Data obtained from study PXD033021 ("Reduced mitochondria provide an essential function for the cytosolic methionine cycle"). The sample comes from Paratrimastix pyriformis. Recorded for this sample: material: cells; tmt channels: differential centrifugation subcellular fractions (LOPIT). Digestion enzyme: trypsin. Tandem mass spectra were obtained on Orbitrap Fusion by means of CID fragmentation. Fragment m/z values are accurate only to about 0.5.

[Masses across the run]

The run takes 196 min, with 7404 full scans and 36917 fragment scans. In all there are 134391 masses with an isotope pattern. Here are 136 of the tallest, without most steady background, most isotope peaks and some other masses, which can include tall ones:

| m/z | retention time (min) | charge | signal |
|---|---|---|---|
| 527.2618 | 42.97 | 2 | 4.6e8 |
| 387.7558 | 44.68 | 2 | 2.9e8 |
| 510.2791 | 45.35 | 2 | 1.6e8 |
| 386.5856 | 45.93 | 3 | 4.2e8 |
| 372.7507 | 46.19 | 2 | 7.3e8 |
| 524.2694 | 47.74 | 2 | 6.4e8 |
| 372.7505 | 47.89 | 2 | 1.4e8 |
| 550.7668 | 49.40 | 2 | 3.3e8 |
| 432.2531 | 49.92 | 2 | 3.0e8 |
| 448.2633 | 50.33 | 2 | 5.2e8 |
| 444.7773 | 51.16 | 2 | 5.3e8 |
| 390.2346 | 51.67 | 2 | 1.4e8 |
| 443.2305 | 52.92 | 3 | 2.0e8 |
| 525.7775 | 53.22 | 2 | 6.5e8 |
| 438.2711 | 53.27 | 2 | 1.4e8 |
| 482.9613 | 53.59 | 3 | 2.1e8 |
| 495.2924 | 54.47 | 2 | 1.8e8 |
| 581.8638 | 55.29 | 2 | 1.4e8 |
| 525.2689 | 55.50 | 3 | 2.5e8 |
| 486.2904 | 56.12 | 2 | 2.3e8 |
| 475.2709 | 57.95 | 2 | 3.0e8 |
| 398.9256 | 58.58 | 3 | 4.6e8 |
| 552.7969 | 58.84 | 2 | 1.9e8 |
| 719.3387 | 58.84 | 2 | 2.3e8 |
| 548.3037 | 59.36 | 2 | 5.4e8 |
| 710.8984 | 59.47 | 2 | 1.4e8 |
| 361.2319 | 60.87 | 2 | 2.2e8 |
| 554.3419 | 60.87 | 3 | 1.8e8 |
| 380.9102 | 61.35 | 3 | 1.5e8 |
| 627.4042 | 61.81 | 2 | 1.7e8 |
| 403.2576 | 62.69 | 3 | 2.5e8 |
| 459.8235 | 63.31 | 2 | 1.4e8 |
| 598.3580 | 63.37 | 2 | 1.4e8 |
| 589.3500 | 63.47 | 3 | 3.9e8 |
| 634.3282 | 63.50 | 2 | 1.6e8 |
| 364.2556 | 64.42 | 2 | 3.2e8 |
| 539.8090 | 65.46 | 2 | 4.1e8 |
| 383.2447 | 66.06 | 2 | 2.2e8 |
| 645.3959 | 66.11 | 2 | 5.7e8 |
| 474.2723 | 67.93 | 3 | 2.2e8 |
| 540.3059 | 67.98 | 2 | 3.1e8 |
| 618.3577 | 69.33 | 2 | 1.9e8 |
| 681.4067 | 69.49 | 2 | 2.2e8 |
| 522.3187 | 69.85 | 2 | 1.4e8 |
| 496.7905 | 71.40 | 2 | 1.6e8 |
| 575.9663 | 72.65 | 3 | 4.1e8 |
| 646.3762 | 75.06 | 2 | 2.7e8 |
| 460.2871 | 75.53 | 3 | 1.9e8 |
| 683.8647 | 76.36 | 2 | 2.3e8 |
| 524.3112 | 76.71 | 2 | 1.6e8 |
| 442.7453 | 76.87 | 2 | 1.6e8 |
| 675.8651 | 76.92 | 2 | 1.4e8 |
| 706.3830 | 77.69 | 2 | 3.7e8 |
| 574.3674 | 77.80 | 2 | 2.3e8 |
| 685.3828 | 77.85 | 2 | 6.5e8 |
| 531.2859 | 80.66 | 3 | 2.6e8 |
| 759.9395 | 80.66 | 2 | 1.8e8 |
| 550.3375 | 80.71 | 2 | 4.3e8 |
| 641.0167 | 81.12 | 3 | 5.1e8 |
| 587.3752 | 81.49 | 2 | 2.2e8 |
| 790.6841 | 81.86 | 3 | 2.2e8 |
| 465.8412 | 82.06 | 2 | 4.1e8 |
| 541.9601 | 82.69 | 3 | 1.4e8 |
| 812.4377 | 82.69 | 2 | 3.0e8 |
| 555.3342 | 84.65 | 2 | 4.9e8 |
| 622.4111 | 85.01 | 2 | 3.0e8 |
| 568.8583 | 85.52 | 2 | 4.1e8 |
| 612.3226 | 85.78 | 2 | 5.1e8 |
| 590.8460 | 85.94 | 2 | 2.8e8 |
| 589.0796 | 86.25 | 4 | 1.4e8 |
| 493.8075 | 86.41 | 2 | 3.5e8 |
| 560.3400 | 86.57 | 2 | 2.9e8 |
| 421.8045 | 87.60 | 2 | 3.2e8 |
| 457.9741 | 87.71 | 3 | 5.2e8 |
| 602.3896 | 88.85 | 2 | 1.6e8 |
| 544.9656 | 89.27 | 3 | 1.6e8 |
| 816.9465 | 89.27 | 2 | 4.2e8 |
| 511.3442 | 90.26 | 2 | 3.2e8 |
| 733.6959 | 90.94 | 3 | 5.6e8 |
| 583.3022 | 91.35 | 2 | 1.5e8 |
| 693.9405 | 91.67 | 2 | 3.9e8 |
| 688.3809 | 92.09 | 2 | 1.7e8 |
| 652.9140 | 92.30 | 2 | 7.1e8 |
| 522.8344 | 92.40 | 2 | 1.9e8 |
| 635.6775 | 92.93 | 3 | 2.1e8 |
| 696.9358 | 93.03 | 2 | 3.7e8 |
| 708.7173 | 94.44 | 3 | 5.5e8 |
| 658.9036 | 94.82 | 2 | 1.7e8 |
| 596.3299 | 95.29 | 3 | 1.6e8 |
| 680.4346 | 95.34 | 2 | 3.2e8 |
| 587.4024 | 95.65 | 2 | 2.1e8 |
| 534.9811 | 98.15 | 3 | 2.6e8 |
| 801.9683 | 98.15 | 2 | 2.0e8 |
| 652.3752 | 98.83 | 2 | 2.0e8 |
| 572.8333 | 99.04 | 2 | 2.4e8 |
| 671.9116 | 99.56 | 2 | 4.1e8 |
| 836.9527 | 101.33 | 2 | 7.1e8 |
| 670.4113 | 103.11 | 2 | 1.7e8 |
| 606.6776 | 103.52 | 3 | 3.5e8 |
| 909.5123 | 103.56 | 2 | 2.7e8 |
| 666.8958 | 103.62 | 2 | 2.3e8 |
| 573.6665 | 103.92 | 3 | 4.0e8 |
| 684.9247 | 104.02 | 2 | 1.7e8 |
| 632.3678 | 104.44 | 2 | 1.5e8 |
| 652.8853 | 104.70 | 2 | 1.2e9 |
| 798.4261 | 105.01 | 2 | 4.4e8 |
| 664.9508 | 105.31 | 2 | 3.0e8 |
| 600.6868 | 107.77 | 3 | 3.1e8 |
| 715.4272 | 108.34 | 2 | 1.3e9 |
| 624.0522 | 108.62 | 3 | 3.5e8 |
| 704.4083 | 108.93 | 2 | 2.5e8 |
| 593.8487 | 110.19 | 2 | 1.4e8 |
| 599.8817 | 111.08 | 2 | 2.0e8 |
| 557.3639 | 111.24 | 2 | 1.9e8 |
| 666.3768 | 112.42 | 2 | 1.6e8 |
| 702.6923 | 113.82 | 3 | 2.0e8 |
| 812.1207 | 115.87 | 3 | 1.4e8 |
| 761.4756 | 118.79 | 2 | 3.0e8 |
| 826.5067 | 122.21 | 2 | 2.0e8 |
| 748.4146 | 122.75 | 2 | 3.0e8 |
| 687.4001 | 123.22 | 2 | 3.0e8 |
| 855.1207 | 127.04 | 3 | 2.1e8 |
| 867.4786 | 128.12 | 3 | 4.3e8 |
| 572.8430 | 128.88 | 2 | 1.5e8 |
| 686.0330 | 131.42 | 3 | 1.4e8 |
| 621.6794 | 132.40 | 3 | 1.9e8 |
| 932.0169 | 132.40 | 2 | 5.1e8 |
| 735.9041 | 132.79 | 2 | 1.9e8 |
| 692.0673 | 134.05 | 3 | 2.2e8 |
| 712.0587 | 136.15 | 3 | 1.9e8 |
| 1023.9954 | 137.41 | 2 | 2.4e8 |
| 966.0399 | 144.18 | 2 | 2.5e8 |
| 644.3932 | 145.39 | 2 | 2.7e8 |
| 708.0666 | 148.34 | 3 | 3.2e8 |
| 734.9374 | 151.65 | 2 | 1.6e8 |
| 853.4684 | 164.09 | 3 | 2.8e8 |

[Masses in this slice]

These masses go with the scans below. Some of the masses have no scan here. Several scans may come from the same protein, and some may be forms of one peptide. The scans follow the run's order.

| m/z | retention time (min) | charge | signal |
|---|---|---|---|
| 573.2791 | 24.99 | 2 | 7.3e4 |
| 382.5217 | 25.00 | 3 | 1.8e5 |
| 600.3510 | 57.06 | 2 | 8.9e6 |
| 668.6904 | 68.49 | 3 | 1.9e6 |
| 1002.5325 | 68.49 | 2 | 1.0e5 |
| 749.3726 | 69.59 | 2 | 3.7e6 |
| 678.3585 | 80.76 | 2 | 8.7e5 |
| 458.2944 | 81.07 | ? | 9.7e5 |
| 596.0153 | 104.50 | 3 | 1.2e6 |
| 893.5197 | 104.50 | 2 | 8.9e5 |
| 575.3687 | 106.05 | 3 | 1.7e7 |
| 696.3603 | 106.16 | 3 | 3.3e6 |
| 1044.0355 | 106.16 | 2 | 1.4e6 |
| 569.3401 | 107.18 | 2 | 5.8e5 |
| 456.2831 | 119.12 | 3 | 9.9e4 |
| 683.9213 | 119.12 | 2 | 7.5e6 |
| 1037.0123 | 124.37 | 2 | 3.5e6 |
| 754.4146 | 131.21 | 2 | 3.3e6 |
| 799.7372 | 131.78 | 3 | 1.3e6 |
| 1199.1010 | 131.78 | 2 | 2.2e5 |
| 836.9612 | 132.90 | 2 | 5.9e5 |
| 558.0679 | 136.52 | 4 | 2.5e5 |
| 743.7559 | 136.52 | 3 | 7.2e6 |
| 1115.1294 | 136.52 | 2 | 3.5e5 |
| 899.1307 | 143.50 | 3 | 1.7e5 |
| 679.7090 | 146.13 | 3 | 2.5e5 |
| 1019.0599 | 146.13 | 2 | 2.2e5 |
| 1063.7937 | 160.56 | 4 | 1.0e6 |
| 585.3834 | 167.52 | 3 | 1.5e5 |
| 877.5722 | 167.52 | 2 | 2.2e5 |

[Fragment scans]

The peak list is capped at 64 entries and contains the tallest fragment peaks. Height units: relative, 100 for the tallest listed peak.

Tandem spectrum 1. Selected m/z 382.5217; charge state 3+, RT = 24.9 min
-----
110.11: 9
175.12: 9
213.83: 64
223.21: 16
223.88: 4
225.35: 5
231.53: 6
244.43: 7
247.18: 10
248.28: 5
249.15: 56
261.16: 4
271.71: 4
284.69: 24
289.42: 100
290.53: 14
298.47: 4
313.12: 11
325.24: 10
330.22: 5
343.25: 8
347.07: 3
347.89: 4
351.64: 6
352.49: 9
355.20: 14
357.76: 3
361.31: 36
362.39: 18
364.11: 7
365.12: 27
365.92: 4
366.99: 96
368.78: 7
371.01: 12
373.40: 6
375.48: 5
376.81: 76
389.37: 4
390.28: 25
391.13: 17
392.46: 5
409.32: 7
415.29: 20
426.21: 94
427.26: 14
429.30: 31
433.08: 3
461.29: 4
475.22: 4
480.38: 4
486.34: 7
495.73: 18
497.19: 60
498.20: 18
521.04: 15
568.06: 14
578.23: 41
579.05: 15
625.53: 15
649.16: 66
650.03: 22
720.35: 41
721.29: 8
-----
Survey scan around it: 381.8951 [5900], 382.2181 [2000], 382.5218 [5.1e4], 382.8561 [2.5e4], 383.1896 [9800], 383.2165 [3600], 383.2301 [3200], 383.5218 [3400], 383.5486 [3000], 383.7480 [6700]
Top candidate: (+229.16)-C(+57.02)MGAAHNR - 0.99
Protein: Autophagy-related protein 27 (PAPYR_4120, A0ABQ8UKJ7)
Identified fragments: y1 +R = 175.12; y2 +N = 289.42; y3 +H = 426.21; y3²⁺ = 213.83; y4 +A = 497.19; y4²⁺ = 249.15; y5²⁺ +A = 284.69; y6²⁺ +G = 313.12; b1 +(+229.16)-C(+57.02) = 390.28; b2 +M = 521.04; b3 +G = 578.23; b4 +A = 649.16; b4²⁺ = 325.24; b5 +A = 720.35; b6²⁺ +H = 429.30; b7²⁺ +N = 486.34; parent-H2O³⁺ = 376.81; Imm-H = 110.11; y3 iso1 = 427.26; y4 iso1 = 498.20; b3 iso1 = 579.05; b4 iso1 = 650.03; b5 iso1 = 721.29

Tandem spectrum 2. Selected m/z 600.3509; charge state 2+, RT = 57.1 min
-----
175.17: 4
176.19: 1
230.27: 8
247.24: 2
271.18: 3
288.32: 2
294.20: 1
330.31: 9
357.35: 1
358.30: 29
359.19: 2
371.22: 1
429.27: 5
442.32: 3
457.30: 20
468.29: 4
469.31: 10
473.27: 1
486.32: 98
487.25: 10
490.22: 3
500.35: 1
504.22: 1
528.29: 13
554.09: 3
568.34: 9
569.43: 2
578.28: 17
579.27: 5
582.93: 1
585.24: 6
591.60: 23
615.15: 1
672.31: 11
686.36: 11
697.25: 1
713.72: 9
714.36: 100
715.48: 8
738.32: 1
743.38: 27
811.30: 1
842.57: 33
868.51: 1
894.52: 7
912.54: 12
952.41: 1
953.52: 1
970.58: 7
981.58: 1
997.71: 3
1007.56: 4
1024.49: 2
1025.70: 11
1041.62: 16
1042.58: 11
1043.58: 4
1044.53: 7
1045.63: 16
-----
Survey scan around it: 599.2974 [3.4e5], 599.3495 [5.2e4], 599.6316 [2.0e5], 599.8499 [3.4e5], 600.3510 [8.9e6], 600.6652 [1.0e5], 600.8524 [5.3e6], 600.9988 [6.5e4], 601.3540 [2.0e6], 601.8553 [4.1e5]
Top candidate: (+229.16)-QVAGEPTIR - 0.99
Protein: Autophagy-related protein 27 (PAPYR_4120, A0ABQ8UKJ7)
Identified fragments: y1 +R = 175.17; y2 +I = 288.32; y4 +PT = 486.32; y6 +GE = 672.31; y7 +A = 743.38; y8 +V = 842.57; b1 +(+229.16)-Q = 358.30; b2 +V = 457.30; b3 +A = 528.29; b4 +G = 585.24; b5 +E = 714.36; b7 +PT = 912.54; b8 +I = 1025.70; y2-NH3 = 271.18; y4-H2O = 468.29; y4-NH3 = 469.31; b4-NH3 = 568.34; b7-H2O = 894.52; b8-H2O = 1007.56; a1 = 330.31; a2 = 429.27; a5 = 686.36; a8 = 997.71; parent-H2O²⁺ = 591.60; b1 iso1 = 359.19; y4 iso1 = 487.25; b4-NH3 iso1 = 569.43; b5 iso1 = 715.48

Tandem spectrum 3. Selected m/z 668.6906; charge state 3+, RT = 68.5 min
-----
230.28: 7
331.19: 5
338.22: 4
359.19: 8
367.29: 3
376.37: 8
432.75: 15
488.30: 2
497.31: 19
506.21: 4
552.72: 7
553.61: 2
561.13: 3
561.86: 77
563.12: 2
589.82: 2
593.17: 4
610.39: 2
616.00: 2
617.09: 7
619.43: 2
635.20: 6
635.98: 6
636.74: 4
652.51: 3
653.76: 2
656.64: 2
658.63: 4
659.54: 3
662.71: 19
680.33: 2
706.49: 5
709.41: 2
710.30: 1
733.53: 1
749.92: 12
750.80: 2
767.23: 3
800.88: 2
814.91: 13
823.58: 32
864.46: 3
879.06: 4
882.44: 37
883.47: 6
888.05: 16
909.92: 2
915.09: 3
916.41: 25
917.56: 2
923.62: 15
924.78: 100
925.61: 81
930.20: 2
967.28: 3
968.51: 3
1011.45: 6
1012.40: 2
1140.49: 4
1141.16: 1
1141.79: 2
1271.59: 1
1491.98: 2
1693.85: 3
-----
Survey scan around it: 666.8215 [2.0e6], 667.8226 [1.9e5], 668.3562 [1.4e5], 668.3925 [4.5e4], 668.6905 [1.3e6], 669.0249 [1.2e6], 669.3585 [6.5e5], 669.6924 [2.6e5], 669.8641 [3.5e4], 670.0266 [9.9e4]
Top candidate: (+229.16)-EFSSSDEEMK(+229.16)K(+229.16) - 0.99
Protein: Splicing factor 3B subunit 1 (PAPYR_8984, A0ABQ8UEZ7)
Identified fragments: y1 +K(+229.16) = 376.37; y2²⁺ +K(+229.16) = 367.29; y5²⁺ +EEM = 561.86; y6²⁺ +D = 619.43; y8²⁺ +SS = 706.49; y9²⁺ +S = 749.92; y10²⁺ +F = 823.58; b1 +(+229.16)-E = 359.19; b3 +FS = 593.17; b4 +S = 680.33; b5 +S = 767.23; b6 +D = 882.44; b7 +E = 1011.45; b8 +E = 1140.49; b9 +M = 1271.59; y6-H2O²⁺ = 610.39; b2-H2O = 488.30; a1 = 331.19; b6-H2O²⁺ or y3²⁺ = 432.75; b7-H2O²⁺ or y4²⁺ = 497.31; b6 iso1 = 883.47; b7 iso1 = 1012.40

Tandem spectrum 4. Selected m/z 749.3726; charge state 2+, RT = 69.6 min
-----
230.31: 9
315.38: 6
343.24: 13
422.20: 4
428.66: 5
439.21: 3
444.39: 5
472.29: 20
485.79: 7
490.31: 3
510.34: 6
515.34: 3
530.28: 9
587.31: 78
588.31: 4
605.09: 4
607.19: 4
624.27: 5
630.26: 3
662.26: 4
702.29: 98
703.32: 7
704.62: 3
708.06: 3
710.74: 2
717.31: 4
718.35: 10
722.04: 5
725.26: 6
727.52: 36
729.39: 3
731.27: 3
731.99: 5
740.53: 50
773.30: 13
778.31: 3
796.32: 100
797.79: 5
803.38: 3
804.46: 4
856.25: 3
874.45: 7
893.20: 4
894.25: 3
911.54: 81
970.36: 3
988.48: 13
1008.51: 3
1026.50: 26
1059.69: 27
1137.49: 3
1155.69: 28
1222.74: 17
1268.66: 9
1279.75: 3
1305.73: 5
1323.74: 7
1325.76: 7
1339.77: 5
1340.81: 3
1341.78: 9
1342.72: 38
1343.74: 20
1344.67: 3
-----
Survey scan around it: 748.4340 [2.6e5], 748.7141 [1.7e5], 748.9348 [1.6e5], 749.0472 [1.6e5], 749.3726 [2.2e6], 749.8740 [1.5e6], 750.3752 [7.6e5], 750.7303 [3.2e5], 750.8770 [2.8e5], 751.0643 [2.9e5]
Top candidate: (+229.16)-LEDDATNAYTR - 0.99
Protein: Splicing factor 3B subunit 1 (PAPYR_8984, A0ABQ8UEZ7)
Identified fragments: y3 +YTR = 439.21; y4 +A = 510.34; y5 +N = 624.27; y6 +T = 725.26; y7 +A = 796.32; y8 +D = 911.54; y9 +D = 1026.50; y10 +E = 1155.69; b1 +(+229.16)-L = 343.24; b2 +E = 472.29; b3 +D = 587.31; b4 +D = 702.29; b5 +A = 773.30; b6 +T = 874.45; b7 +N = 988.48; b8 +A = 1059.69; b9 +Y = 1222.74; b10 +T = 1323.74; y3-NH3 = 422.20; y7-H2O = 778.31; y9-H2O = 1008.51; y10-H2O = 1137.49; b7-H2O = 970.36; b10-H2O = 1305.73; a1 = 315.38; a2 = 444.39; parent-H2O²⁺ = 740.53; b3 iso1 = 588.31; b4 iso1 = 703.32

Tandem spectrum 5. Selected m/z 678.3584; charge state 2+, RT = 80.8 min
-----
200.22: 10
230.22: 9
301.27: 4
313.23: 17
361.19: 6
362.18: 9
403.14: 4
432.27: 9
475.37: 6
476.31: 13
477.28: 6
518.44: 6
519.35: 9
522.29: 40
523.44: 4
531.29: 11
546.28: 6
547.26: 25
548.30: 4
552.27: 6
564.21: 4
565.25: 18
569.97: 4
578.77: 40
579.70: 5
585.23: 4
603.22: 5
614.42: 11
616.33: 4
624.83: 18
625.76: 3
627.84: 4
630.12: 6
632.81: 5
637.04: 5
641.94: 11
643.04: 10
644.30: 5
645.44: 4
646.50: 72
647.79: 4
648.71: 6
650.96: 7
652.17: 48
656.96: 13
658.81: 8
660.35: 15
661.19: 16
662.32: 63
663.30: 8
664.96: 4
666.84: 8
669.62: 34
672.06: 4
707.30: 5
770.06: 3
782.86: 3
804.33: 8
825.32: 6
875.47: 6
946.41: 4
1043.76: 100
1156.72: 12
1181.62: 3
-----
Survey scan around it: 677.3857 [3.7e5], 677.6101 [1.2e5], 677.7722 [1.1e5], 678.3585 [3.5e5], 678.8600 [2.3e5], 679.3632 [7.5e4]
Top candidate: AQLPAAC(+57.02)IQIDR - 0.99
Protein: Autophagy-related protein 27 (PAPYR_4120, A0ABQ8UKJ7)
Identified fragments: y4 = 531.29; y7 +AC(+57.02)I = 875.47; y9 +PA = 1043.76; y9²⁺ = 522.29; y10 +L = 1156.72; y10²⁺ = 578.77; b2 +AQ = 200.22; b3 +L = 313.23; b6 +PAA = 552.27; b11 = 1181.62; parent-H2O²⁺ = 669.62

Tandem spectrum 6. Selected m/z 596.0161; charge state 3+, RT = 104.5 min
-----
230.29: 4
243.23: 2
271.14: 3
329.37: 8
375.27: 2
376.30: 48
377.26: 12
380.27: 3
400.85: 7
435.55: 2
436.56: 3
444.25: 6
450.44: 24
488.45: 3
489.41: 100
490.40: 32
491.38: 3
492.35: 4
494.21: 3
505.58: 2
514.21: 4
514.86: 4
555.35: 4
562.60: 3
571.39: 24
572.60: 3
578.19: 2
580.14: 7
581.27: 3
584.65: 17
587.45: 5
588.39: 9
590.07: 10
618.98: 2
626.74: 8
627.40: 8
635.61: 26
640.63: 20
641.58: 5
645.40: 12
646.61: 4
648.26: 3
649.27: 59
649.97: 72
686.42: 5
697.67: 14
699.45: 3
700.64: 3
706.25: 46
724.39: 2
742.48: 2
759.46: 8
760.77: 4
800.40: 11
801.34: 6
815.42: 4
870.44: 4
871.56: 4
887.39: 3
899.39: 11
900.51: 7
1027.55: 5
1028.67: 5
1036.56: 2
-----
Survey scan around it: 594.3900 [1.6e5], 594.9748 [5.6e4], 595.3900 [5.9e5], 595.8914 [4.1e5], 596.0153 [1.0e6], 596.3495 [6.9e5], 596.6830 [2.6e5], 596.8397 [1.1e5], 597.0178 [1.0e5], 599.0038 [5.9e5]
Top candidate: (+229.16)-VPEMNVQNGVLK(+229.16) - 0.99
Protein: Splicing factor 3B subunit 1 (PAPYR_8984, A0ABQ8UEZ7)
Identified fragments: y1 +K(+229.16) = 376.30; y2 +L = 489.41; y3 +V = 588.39; y4 +G = 645.40; y5 +N = 759.46; y5²⁺ = 380.27; y6²⁺ +Q = 444.25; b1 +(+229.16)-V = 329.37; b3 +PE = 555.35; b4 +M = 686.42; b5 +N = 800.40; b6 +V = 899.39; b6²⁺ = 450.44; b7 +Q = 1027.55; b7²⁺ = 514.21; b10²⁺ +NGV = 649.27; b11²⁺ +L = 706.25; y4-H2O = 627.40; y5-NH3 = 742.48; b8²⁺ or y3-NH3 = 571.39; parent-H2O³⁺ = 590.07; y1 iso1 = 377.26; y2 iso1 = 490.40; b5 iso1 = 801.34; b6 iso1 = 900.51

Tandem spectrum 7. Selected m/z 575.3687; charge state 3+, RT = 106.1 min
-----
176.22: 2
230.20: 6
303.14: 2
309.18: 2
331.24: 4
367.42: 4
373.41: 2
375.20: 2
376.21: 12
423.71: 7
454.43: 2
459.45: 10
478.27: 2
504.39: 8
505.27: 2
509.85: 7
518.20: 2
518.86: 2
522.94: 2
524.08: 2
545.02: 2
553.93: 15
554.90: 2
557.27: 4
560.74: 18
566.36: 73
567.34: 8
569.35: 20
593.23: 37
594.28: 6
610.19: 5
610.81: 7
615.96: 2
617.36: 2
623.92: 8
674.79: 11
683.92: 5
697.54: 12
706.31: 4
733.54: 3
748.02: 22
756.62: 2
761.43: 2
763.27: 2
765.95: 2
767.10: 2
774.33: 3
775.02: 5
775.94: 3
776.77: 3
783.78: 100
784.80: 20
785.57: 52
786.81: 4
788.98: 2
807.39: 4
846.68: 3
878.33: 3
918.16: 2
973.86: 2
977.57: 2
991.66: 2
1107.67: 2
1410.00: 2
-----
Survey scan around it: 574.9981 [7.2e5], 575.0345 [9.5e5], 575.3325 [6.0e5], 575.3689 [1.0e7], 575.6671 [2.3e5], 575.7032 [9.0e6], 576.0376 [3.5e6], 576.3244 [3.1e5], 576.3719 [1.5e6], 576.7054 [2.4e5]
Top candidate: (+229.16)-TFDLTALK(+229.16)K(+229.16) - 0.99
Protein: Autophagy-related protein 27 (PAPYR_4120, A0ABQ8UKJ7)
Identified fragments: y1 +K(+229.16) = 376.21; y2 +K(+229.16) = 733.54; y2²⁺ = 367.42; y3 +L = 846.68; y3²⁺ = 423.71; y4²⁺ +A = 459.45; y5²⁺ +T = 509.85; y6²⁺ +L = 566.36; y7²⁺ +D = 623.92; y8²⁺ +F = 697.54; b1 +(+229.16)-T = 331.24; b2 +F = 478.27; b3 +D = 593.23; b4 +L = 706.31; b5 +T = 807.39; b6 +A = 878.33; b8²⁺ +LK(+229.16) = 674.79; parent-H2O³⁺ = 569.35; b3 iso1 = 594.28

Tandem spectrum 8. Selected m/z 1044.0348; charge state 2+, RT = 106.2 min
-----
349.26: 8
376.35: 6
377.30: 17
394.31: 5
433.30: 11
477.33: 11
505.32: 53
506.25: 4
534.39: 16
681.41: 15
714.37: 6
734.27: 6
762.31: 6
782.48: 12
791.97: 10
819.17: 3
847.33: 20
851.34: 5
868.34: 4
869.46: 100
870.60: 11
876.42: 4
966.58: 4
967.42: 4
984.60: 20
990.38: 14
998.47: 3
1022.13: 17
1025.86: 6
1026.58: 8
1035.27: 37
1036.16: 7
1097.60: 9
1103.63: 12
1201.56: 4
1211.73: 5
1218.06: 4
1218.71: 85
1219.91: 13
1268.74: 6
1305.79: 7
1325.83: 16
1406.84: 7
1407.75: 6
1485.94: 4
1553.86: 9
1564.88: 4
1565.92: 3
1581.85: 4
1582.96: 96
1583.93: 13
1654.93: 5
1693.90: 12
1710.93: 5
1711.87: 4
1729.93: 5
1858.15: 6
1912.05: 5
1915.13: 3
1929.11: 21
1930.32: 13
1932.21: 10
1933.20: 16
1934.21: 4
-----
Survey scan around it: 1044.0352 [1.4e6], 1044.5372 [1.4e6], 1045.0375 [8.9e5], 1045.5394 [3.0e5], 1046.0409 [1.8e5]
Top candidate: (+229.16)-FQPC(+57.02)GGNLDSTFTGK(+229.16) - 0.99
Protein: Autophagy-related protein 27 (PAPYR_4120, A0ABQ8UKJ7)
Identified fragments: y1 +K(+229.16) = 376.35; y2 +G = 433.30; y3 +T = 534.39; y4 +F = 681.41; y5 +T = 782.48; y6 +S = 869.46; y7 +D = 984.60; y8 +L = 1097.60; y9 +N = 1211.73; y10 +G = 1268.74; y11 +G = 1325.83; y13 +PC(+57.02) = 1582.96; y13²⁺ = 791.97; y14 +Q = 1710.93; b1 +(+229.16)-F = 377.30; b2 +Q = 505.32; b4 +PC(+57.02) = 762.31; b6 +GG = 876.42; b7 +N = 990.38; b8 +L = 1103.63; b9 +D = 1218.71; b10 +S = 1305.79; b11 +T = 1406.84; b12 +F = 1553.86; b13 +T = 1654.93; b14 +G = 1711.87; y7-H2O = 966.58; y13-H2O = 1564.88; b9-NH3 = 1201.56; a1 = 349.26; a2 = 477.33; b14-H2O or y14-NH3 = 1693.90; parent-H2O²⁺ = 1035.27; b2 iso1 = 506.25; y6 iso1 = 870.60; b9 iso1 = 1219.91; b11 iso1 = 1407.75; y13-H2O iso1 = 1565.92; y13 iso1 = 1583.93

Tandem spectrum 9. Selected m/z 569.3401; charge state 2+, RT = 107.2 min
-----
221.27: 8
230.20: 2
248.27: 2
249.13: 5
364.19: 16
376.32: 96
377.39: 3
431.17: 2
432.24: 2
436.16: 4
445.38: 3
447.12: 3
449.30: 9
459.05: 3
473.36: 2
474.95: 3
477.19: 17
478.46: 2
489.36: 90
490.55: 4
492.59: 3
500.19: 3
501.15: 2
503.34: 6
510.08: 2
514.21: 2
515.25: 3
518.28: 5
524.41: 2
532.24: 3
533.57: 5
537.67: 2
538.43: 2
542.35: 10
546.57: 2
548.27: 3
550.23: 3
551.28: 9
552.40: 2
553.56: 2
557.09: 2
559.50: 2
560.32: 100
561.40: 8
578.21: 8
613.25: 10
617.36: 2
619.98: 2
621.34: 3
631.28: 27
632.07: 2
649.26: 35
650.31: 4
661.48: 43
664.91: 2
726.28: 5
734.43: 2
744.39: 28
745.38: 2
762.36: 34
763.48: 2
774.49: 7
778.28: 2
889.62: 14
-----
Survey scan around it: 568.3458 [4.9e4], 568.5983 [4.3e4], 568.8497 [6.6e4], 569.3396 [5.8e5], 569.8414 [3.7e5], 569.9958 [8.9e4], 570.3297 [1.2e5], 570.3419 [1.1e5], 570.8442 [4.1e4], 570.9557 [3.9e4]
Top candidate: TFDLTALK(+229.16) - 0.99
Protein: Autophagy-related protein 27 (PAPYR_4120, A0ABQ8UKJ7)
Identified fragments: y1 +K(+229.16) = 376.32; y2 +L = 489.36; y4 +TA = 661.48; y5 +L = 774.49; y6 +D = 889.62; b2 +TF = 249.13; b3 +D = 364.19; b4 +L = 477.19; b5 +T = 578.21; b6 +A = 649.26; b7 +L = 762.36; y3-H2O = 542.35; b6-H2O = 631.28; b7-H2O = 744.39; a4 = 449.30; a5 = 550.23; a6 = 621.34; a7 = 734.43; y1 iso1 = 377.39; y2 iso1 = 490.55; b6 iso1 = 650.31; b7 iso1 = 763.48

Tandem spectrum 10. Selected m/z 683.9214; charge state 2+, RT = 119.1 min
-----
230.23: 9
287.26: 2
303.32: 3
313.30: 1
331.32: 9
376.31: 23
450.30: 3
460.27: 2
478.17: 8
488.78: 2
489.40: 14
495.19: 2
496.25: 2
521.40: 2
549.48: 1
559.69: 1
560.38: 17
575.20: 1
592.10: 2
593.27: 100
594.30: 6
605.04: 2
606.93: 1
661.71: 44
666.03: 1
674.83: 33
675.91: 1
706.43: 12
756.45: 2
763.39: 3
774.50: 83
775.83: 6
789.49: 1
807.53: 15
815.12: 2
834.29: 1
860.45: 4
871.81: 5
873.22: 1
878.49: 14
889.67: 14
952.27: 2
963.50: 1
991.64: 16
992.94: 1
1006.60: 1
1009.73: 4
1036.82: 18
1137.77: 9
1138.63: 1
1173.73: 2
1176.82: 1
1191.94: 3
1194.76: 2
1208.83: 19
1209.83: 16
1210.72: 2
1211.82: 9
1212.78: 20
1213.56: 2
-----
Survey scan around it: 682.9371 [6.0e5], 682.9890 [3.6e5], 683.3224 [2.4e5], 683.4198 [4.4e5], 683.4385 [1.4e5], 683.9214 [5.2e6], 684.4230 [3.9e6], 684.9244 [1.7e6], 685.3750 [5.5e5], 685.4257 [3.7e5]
Relative to scan 9, this peptide measures about 229.16 Da heavier. The peaks in common include that scan's y1, y2, y4, y5 and y6. Shifted by that mass: that scan's b2 to 478.17, b3 to 593.27, b4 to 706.43, b5 to 807.53, b6 to 878.49.
Top candidate: (+229.16)-TFDLTALK(+229.16) - 0.99
Protein: Autophagy-related protein 27 (PAPYR_4120, A0ABQ8UKJ7)
Identified fragments: y1 +K(+229.16) = 376.31; y2 +L = 489.40; y3 +A = 560.38; y4 +T = 661.71; y5 +L = 774.50; y6 +D = 889.67; y7 +F = 1036.82; b1 +(+229.16)-T = 331.32; b2 +F = 478.17; b3 +D = 593.27; b4 +L = 706.43; b5 +T = 807.53; b6 +A = 878.49; b7 +L = 991.64; b6-H2O = 860.45; a1 = 303.32; a2 = 450.30; parent-H2O²⁺ = 674.83; b3 iso1 = 594.30

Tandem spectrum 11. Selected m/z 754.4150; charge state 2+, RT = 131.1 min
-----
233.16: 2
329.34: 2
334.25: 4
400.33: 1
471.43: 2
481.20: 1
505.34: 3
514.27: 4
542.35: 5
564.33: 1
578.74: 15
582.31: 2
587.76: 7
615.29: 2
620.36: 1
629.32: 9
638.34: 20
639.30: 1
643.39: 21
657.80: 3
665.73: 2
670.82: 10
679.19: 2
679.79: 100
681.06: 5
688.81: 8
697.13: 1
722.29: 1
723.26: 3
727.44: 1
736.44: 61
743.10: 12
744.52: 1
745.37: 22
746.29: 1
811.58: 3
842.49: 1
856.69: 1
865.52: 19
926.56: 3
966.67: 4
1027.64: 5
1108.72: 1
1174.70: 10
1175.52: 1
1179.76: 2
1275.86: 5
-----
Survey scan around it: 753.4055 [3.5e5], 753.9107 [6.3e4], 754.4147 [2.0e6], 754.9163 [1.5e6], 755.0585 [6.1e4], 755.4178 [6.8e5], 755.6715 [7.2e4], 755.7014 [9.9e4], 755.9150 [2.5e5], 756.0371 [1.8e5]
Top candidate: (+229.16)-VAAATPADTFTTL - 0.99
Protein: Autophagy-related protein 27 (PAPYR_4120, A0ABQ8UKJ7)
Identified fragments: y3 +TTL = 334.25; y8 = 865.52; y9 +T = 966.67; y12 +AAA = 1179.76; b1 +(+229.16)-V = 329.34; b2 +A = 400.33; b3 +A = 471.43; b4 +A = 542.35; b5 +T = 643.39; b7 +PA = 811.58; b8 +D = 926.56; b9 +T = 1027.64; b10 +F = 1174.70; b11 +T = 1275.86; parent-H2O²⁺ = 745.37; b10 iso1 = 1175.52

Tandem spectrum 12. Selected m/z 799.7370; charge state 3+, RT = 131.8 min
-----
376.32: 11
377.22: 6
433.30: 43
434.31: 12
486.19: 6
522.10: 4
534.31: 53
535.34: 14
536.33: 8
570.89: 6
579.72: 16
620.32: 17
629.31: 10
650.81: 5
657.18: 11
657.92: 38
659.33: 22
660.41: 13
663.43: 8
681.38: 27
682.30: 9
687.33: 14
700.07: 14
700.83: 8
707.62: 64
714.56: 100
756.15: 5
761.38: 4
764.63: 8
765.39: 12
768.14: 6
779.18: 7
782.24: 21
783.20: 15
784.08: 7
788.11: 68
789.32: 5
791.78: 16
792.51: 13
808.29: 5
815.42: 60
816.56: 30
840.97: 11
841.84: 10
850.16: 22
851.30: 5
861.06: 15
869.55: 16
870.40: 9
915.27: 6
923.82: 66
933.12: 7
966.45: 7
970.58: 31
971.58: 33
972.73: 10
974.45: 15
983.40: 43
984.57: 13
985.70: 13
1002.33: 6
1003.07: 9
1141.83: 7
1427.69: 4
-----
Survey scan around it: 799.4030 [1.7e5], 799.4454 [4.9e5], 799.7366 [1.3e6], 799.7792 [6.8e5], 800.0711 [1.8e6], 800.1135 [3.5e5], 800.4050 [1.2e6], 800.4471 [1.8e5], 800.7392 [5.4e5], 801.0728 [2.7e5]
Relative to scan 8, this peptide measures about 310.13 Da heavier. Shared peaks include scan 8's b1, y1, y2, y3, y4, y6 and y13²⁺. Moved by the same mass: scan 8's b2 to 815.42 (b4 here).
Top candidate: (+229.16)-FYFQPC(+57.02)GGNLDSTFTGK(+229.16) - 0.99
Protein: Autophagy-related protein 27 (PAPYR_4120, A0ABQ8UKJ7)
Identified fragments: y1 +K(+229.16) = 376.32; y2 +G = 433.30; y3 +T = 534.31; y4 +F = 681.38; y6 +ST = 869.55; y13²⁺ = 791.78; b1 +(+229.16)-F = 377.22; b3 +YF = 687.33; b4 +Q = 815.42; b9²⁺ = 650.81; b10²⁺ +L = 707.62; b12²⁺ +DS = 808.29; b15²⁺ +TFT = 983.40; y7-H2O = 966.45; a3 = 659.33; y2 iso1 = 434.31; y3 iso1 = 535.34; y4 iso1 = 682.30; b4 iso1 = 816.56; y6 iso1 = 870.40

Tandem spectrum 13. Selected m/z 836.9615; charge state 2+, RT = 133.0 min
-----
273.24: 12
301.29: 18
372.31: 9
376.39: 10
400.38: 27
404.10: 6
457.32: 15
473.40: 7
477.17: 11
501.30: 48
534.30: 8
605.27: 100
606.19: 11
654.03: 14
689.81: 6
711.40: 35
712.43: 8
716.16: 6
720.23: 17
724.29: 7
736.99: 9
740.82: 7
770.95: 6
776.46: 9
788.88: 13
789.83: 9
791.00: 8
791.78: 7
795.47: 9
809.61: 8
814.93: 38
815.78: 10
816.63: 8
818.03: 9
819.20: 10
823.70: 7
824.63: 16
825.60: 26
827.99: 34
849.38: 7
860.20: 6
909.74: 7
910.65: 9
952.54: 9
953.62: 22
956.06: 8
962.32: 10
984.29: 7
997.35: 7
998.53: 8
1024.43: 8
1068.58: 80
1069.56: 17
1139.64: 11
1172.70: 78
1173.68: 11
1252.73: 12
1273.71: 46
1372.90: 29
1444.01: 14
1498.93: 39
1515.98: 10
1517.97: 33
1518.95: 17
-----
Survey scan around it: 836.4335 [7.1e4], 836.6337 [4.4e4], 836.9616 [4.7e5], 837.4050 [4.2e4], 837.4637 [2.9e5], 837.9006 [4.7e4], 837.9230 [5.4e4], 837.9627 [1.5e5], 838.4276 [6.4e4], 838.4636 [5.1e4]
Top candidate: (+229.16)-AVTPLLEDALMDR - 0.99
Protein: Splicing factor 3B subunit 1 (PAPYR_8984, A0ABQ8UEZ7)
Identified fragments: y4 = 534.30; y5 +A = 605.27; y6 +D = 720.23; y7 +E = 849.38; y8 +L = 962.32; y10 +PL = 1172.70; y11 +T = 1273.71; y12 +V = 1372.90; b1 +(+229.16)-A = 301.29; b2 +V = 400.38; b3 +T = 501.30; b5 +PL = 711.40; b6 +L = 824.63; b7 +E = 953.62; b8 +D = 1068.58; b9 +A = 1139.64; b10 +L = 1252.73; b12 +MD = 1498.93; y3-NH3 = 404.10; a1 = 273.24; a2 = 372.31; a3 = 473.40; parent-H2O²⁺ = 827.99; y5 iso1 = 606.19; b5 iso1 = 712.43; b8 iso1 = 1069.56; y10 iso1 = 1173.68

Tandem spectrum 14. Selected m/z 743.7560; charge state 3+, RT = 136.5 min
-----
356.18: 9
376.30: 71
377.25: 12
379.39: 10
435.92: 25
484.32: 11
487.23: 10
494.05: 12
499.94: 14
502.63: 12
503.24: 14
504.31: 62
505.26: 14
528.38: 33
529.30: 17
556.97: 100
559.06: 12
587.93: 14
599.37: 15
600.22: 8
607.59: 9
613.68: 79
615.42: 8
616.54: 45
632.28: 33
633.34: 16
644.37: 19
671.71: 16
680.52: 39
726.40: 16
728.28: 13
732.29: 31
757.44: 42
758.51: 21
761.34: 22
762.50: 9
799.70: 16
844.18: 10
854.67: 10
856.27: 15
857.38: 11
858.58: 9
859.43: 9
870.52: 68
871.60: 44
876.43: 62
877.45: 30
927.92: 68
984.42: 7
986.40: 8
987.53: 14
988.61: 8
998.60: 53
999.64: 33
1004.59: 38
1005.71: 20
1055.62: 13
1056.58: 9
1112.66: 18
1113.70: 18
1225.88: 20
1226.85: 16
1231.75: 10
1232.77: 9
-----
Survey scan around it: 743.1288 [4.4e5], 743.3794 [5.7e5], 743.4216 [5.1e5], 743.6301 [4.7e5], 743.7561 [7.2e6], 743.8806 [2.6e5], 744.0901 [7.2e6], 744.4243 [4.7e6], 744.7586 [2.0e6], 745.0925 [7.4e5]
Top candidate: (+229.16)-SLVDIIQGGLQDEQQK(+229.16) - 0.99
Protein: Splicing factor 3B subunit 1 (PAPYR_8984, A0ABQ8UEZ7)
Identified fragments: y1 +K(+229.16) = 376.30; y2 +Q = 504.31; y3 +Q = 632.28; y4 +E = 761.34; y5 +D = 876.43; y6 +Q = 1004.59; y8²⁺ +GL = 587.93; y9 +G = 1231.75; y9²⁺ = 616.54; y10²⁺ +Q = 680.52; b4 = 644.37; b5 +I = 757.44; b6 +I = 870.52; b7 +Q = 998.60; b8 +G = 1055.62; b8²⁺ = 528.38; b9 +G = 1112.66; b9²⁺ = 556.97; b10²⁺ +L = 613.68; b13²⁺ +QDE = 799.70; b15²⁺ +QQ = 927.92; y3-NH3 = 615.42; y5-NH3 = 859.43; b14-H2O²⁺ = 854.67; y1 iso1 = 377.25; y2 iso1 = 505.26; y3 iso1 = 633.34; b5 iso1 = 758.51; y4 iso1 = 762.50; b6 iso1 = 871.60; y5 iso1 = 877.45; b7 iso1 = 999.64; y6 iso1 = 1005.71; b8 iso1 = 1056.58; y9 iso1 = 1232.77

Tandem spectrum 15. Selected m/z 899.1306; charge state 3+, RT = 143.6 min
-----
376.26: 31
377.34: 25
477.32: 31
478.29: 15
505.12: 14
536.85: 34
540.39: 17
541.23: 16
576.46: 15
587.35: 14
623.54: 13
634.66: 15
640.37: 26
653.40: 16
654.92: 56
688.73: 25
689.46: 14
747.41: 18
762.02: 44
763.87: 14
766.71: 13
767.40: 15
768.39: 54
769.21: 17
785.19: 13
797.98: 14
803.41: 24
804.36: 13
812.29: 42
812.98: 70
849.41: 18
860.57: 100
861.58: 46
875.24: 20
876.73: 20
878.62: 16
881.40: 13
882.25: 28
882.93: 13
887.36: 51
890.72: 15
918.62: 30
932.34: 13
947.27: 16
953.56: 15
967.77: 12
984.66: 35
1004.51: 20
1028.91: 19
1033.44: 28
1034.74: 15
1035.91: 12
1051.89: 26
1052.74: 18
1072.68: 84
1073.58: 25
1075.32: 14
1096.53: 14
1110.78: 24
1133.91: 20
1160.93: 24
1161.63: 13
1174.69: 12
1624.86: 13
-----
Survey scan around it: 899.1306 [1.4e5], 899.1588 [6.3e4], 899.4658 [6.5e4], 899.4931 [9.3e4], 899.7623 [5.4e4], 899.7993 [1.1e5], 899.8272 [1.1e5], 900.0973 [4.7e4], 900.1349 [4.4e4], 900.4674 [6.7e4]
Top candidate: (+229.16)-AIGYIIPLM(+15.99)DAEC(+57.02)AEYYTK(+229.16) - 0.99
Protein: Splicing factor 3B subunit 1 (PAPYR_8984, A0ABQ8UEZ7)
Identified fragments: y1 +K(+229.16) = 376.26; y2 +T = 477.32; y3 +Y = 640.37; y4 +Y = 803.41; y5 +E = 932.34; y13²⁺ = 918.62; b5 = 747.41; b6 +I = 860.57; b12²⁺ = 767.40; b14²⁺ +C(+57.02)A = 882.93; b15²⁺ +E = 947.27; y4 iso1 = 804.36; b6 iso1 = 861.58

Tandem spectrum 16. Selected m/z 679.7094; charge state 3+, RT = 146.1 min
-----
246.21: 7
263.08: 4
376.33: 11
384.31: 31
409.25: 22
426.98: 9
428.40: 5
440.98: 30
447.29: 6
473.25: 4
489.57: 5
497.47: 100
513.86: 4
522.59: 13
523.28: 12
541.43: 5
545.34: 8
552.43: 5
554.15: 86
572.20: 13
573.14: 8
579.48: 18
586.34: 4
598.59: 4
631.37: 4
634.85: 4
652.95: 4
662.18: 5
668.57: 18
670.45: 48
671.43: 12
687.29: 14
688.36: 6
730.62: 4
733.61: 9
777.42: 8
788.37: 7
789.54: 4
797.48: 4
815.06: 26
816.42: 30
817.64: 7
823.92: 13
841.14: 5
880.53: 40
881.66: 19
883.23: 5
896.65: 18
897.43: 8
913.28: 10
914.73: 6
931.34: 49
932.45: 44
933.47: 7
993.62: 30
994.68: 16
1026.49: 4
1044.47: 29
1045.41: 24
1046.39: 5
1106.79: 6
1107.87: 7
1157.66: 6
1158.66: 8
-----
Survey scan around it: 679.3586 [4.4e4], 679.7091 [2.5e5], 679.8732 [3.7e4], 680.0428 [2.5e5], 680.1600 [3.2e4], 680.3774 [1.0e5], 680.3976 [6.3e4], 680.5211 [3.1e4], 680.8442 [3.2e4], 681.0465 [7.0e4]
Top candidate: (+229.16)-VVIEPLLIDEDYYAR - 0.99
Protein: Splicing factor 3B subunit 1 (PAPYR_8984, A0ABQ8UEZ7)
Identified fragments: y2 +AR = 246.21; y3 +Y = 409.25; y4 +Y = 572.20; y5 +D = 687.29; y6 +E = 816.42; y7 +D = 931.34; y8 +I = 1044.47; y8²⁺ = 522.59; y9 +L = 1157.66; y9²⁺ = 579.48; b2 +(+229.16)-VV = 428.40; b3 +I = 541.43; b4 +E = 670.45; b5²⁺ +P = 384.31; b6 +L = 880.53; b6²⁺ = 440.98; b7 +L = 993.62; b7²⁺ = 497.47; b8 +I = 1106.79; b8²⁺ = 554.15; b11²⁺ +DED = 733.61; b12²⁺ +Y = 815.06; b13²⁺ +Y = 896.65; b4 iso1 = 671.43; y5 iso1 = 688.36; b6 iso1 = 881.66; b7 iso1 = 994.68; y8 iso1 = 1045.41

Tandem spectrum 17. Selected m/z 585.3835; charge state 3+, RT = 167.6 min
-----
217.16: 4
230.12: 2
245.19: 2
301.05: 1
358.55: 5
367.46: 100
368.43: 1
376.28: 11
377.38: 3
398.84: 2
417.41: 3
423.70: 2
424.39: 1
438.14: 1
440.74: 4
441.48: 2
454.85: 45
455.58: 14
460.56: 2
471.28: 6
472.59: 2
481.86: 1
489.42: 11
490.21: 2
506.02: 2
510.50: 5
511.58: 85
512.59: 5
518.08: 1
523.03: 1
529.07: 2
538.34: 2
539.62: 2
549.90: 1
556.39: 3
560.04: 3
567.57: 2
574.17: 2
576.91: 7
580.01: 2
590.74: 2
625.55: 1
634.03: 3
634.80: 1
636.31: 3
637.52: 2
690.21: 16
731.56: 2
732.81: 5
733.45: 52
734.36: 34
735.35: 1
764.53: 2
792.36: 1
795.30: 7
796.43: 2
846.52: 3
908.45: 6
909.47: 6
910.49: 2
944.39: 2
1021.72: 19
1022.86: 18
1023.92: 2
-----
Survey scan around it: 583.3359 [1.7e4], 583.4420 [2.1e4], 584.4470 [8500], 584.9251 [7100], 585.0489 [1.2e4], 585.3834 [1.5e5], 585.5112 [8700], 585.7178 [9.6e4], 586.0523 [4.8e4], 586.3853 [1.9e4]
Top candidate: (+229.16)-ALGIPNLLPFLK(+229.16) - 0.99
Protein: Splicing factor 3B subunit 1 (PAPYR_8984, A0ABQ8UEZ7)
Identified fragments: y1 +K(+229.16) = 376.28; y2 +L = 489.42; y2²⁺ = 245.19; y3 +F = 636.31; y4 +P = 733.45; y4²⁺ = 367.46; y5 +L = 846.52; b6 = 795.30; b7 +L = 908.45; b7²⁺ = 454.85; b8 +L = 1021.72; b8²⁺ = 511.58; b9²⁺ +P = 560.04; b11²⁺ +FL = 690.21; a4 = 556.39; y1 iso1 = 377.38; b6 iso1 = 796.43

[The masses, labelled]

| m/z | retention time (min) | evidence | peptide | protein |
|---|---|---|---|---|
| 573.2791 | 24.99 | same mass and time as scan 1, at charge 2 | (+229.16)-C(+57.02)MGAAHNR | Autophagy-related protein 27 (A0ABQ8UKJ7) |
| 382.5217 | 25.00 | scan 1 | (+229.16)-C(+57.02)MGAAHNR | Autophagy-related protein 27 (A0ABQ8UKJ7) |
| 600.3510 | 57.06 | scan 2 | (+229.16)-QVAGEPTIR | Autophagy-related protein 27 (A0ABQ8UKJ7) |
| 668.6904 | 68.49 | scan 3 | (+229.16)-EFSSSDEEMK(+229.16)K(+229.16) | Splicing factor 3B subunit 1 (A0ABQ8UEZ7) |
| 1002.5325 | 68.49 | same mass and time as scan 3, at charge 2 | (+229.16)-EFSSSDEEMK(+229.16)K(+229.16) | Splicing factor 3B subunit 1 (A0ABQ8UEZ7) |
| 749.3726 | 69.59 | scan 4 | (+229.16)-LEDDATNAYTR | Splicing factor 3B subunit 1 (A0ABQ8UEZ7) |
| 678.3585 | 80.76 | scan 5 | AQLPAAC(+57.02)IQIDR | Autophagy-related protein 27 (A0ABQ8UKJ7) |
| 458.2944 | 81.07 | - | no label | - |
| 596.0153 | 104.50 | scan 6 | (+229.16)-VPEMNVQNGVLK(+229.16) | Splicing factor 3B subunit 1 (A0ABQ8UEZ7) |
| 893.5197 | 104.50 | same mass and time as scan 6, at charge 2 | (+229.16)-VPEMNVQNGVLK(+229.16) | Splicing factor 3B subunit 1 (A0ABQ8UEZ7) |
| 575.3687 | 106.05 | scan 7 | (+229.16)-TFDLTALK(+229.16)K(+229.16) | Autophagy-related protein 27 (A0ABQ8UKJ7) |
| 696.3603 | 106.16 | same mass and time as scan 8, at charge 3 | (+229.16)-FQPC(+57.02)GGNLDSTFTGK(+229.16) | Autophagy-related protein 27 (A0ABQ8UKJ7) |
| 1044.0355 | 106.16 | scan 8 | (+229.16)-FQPC(+57.02)GGNLDSTFTGK(+229.16) | Autophagy-related protein 27 (A0ABQ8UKJ7) |
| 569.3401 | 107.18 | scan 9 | TFDLTALK(+229.16) | Autophagy-related protein 27 (A0ABQ8UKJ7) |
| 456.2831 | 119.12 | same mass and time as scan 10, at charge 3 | (+229.16)-TFDLTALK(+229.16) | Autophagy-related protein 27 (A0ABQ8UKJ7) |
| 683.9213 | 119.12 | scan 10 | (+229.16)-TFDLTALK(+229.16) | Autophagy-related protein 27 (A0ABQ8UKJ7) |
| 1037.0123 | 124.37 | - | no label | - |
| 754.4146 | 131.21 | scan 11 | (+229.16)-VAAATPADTFTTL | Autophagy-related protein 27 (A0ABQ8UKJ7) |
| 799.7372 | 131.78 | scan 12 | (+229.16)-FYFQPC(+57.02)GGNLDSTFTGK(+229.16) | Autophagy-related protein 27 (A0ABQ8UKJ7) |
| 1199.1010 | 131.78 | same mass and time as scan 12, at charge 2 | (+229.16)-FYFQPC(+57.02)GGNLDSTFTGK(+229.16) | Autophagy-related protein 27 (A0ABQ8UKJ7) |
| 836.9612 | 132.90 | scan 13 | (+229.16)-AVTPLLEDALMDR | Splicing factor 3B subunit 1 (A0ABQ8UEZ7) |
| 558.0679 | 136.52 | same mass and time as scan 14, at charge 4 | (+229.16)-SLVDIIQGGLQDEQQK(+229.16) | Splicing factor 3B subunit 1 (A0ABQ8UEZ7) |
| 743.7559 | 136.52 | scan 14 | (+229.16)-SLVDIIQGGLQDEQQK(+229.16) | Splicing factor 3B subunit 1 (A0ABQ8UEZ7) |
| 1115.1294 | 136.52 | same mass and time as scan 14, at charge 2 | (+229.16)-SLVDIIQGGLQDEQQK(+229.16) | Splicing factor 3B subunit 1 (A0ABQ8UEZ7) |
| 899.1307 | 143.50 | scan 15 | (+229.16)-AIGYIIPLM(+15.99)DAEC(+57.02)AEYYTK(+229.16) | Splicing factor 3B subunit 1 (A0ABQ8UEZ7) |
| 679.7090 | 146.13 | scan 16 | (+229.16)-VVIEPLLIDEDYYAR | Splicing factor 3B subunit 1 (A0ABQ8UEZ7) |
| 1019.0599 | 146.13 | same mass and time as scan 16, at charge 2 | (+229.16)-VVIEPLLIDEDYYAR | Splicing factor 3B subunit 1 (A0ABQ8UEZ7) |
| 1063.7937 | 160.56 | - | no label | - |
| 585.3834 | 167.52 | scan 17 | (+229.16)-ALGIPNLLPFLK(+229.16) | Splicing factor 3B subunit 1 (A0ABQ8UEZ7) |
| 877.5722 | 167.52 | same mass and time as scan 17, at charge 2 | (+229.16)-ALGIPNLLPFLK(+229.16) | Splicing factor 3B subunit 1 (A0ABQ8UEZ7) |

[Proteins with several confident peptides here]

- Scans 1, 2, 5, 7, 8, 9, 10, 11 and 12: 8 peptides of Autophagy-related protein 27 (PAPYR_4120, A0ABQ8UKJ7). These scans cover residues 28-36, 55-71, 79-90, 97-109, 125-132 and 142-150 of its 250 residues.
- Scans 3, 4, 6, 13, 14, 15, 16 and 17: 8 peptides of Splicing factor 3B subunit 1 (PAPYR_8984, A0ABQ8UEZ7). These scans cover residues 116-130, 178-189, 225-240, 289-307, 316-326, 692-703, 722-734 and 841-851 of its 858 residues.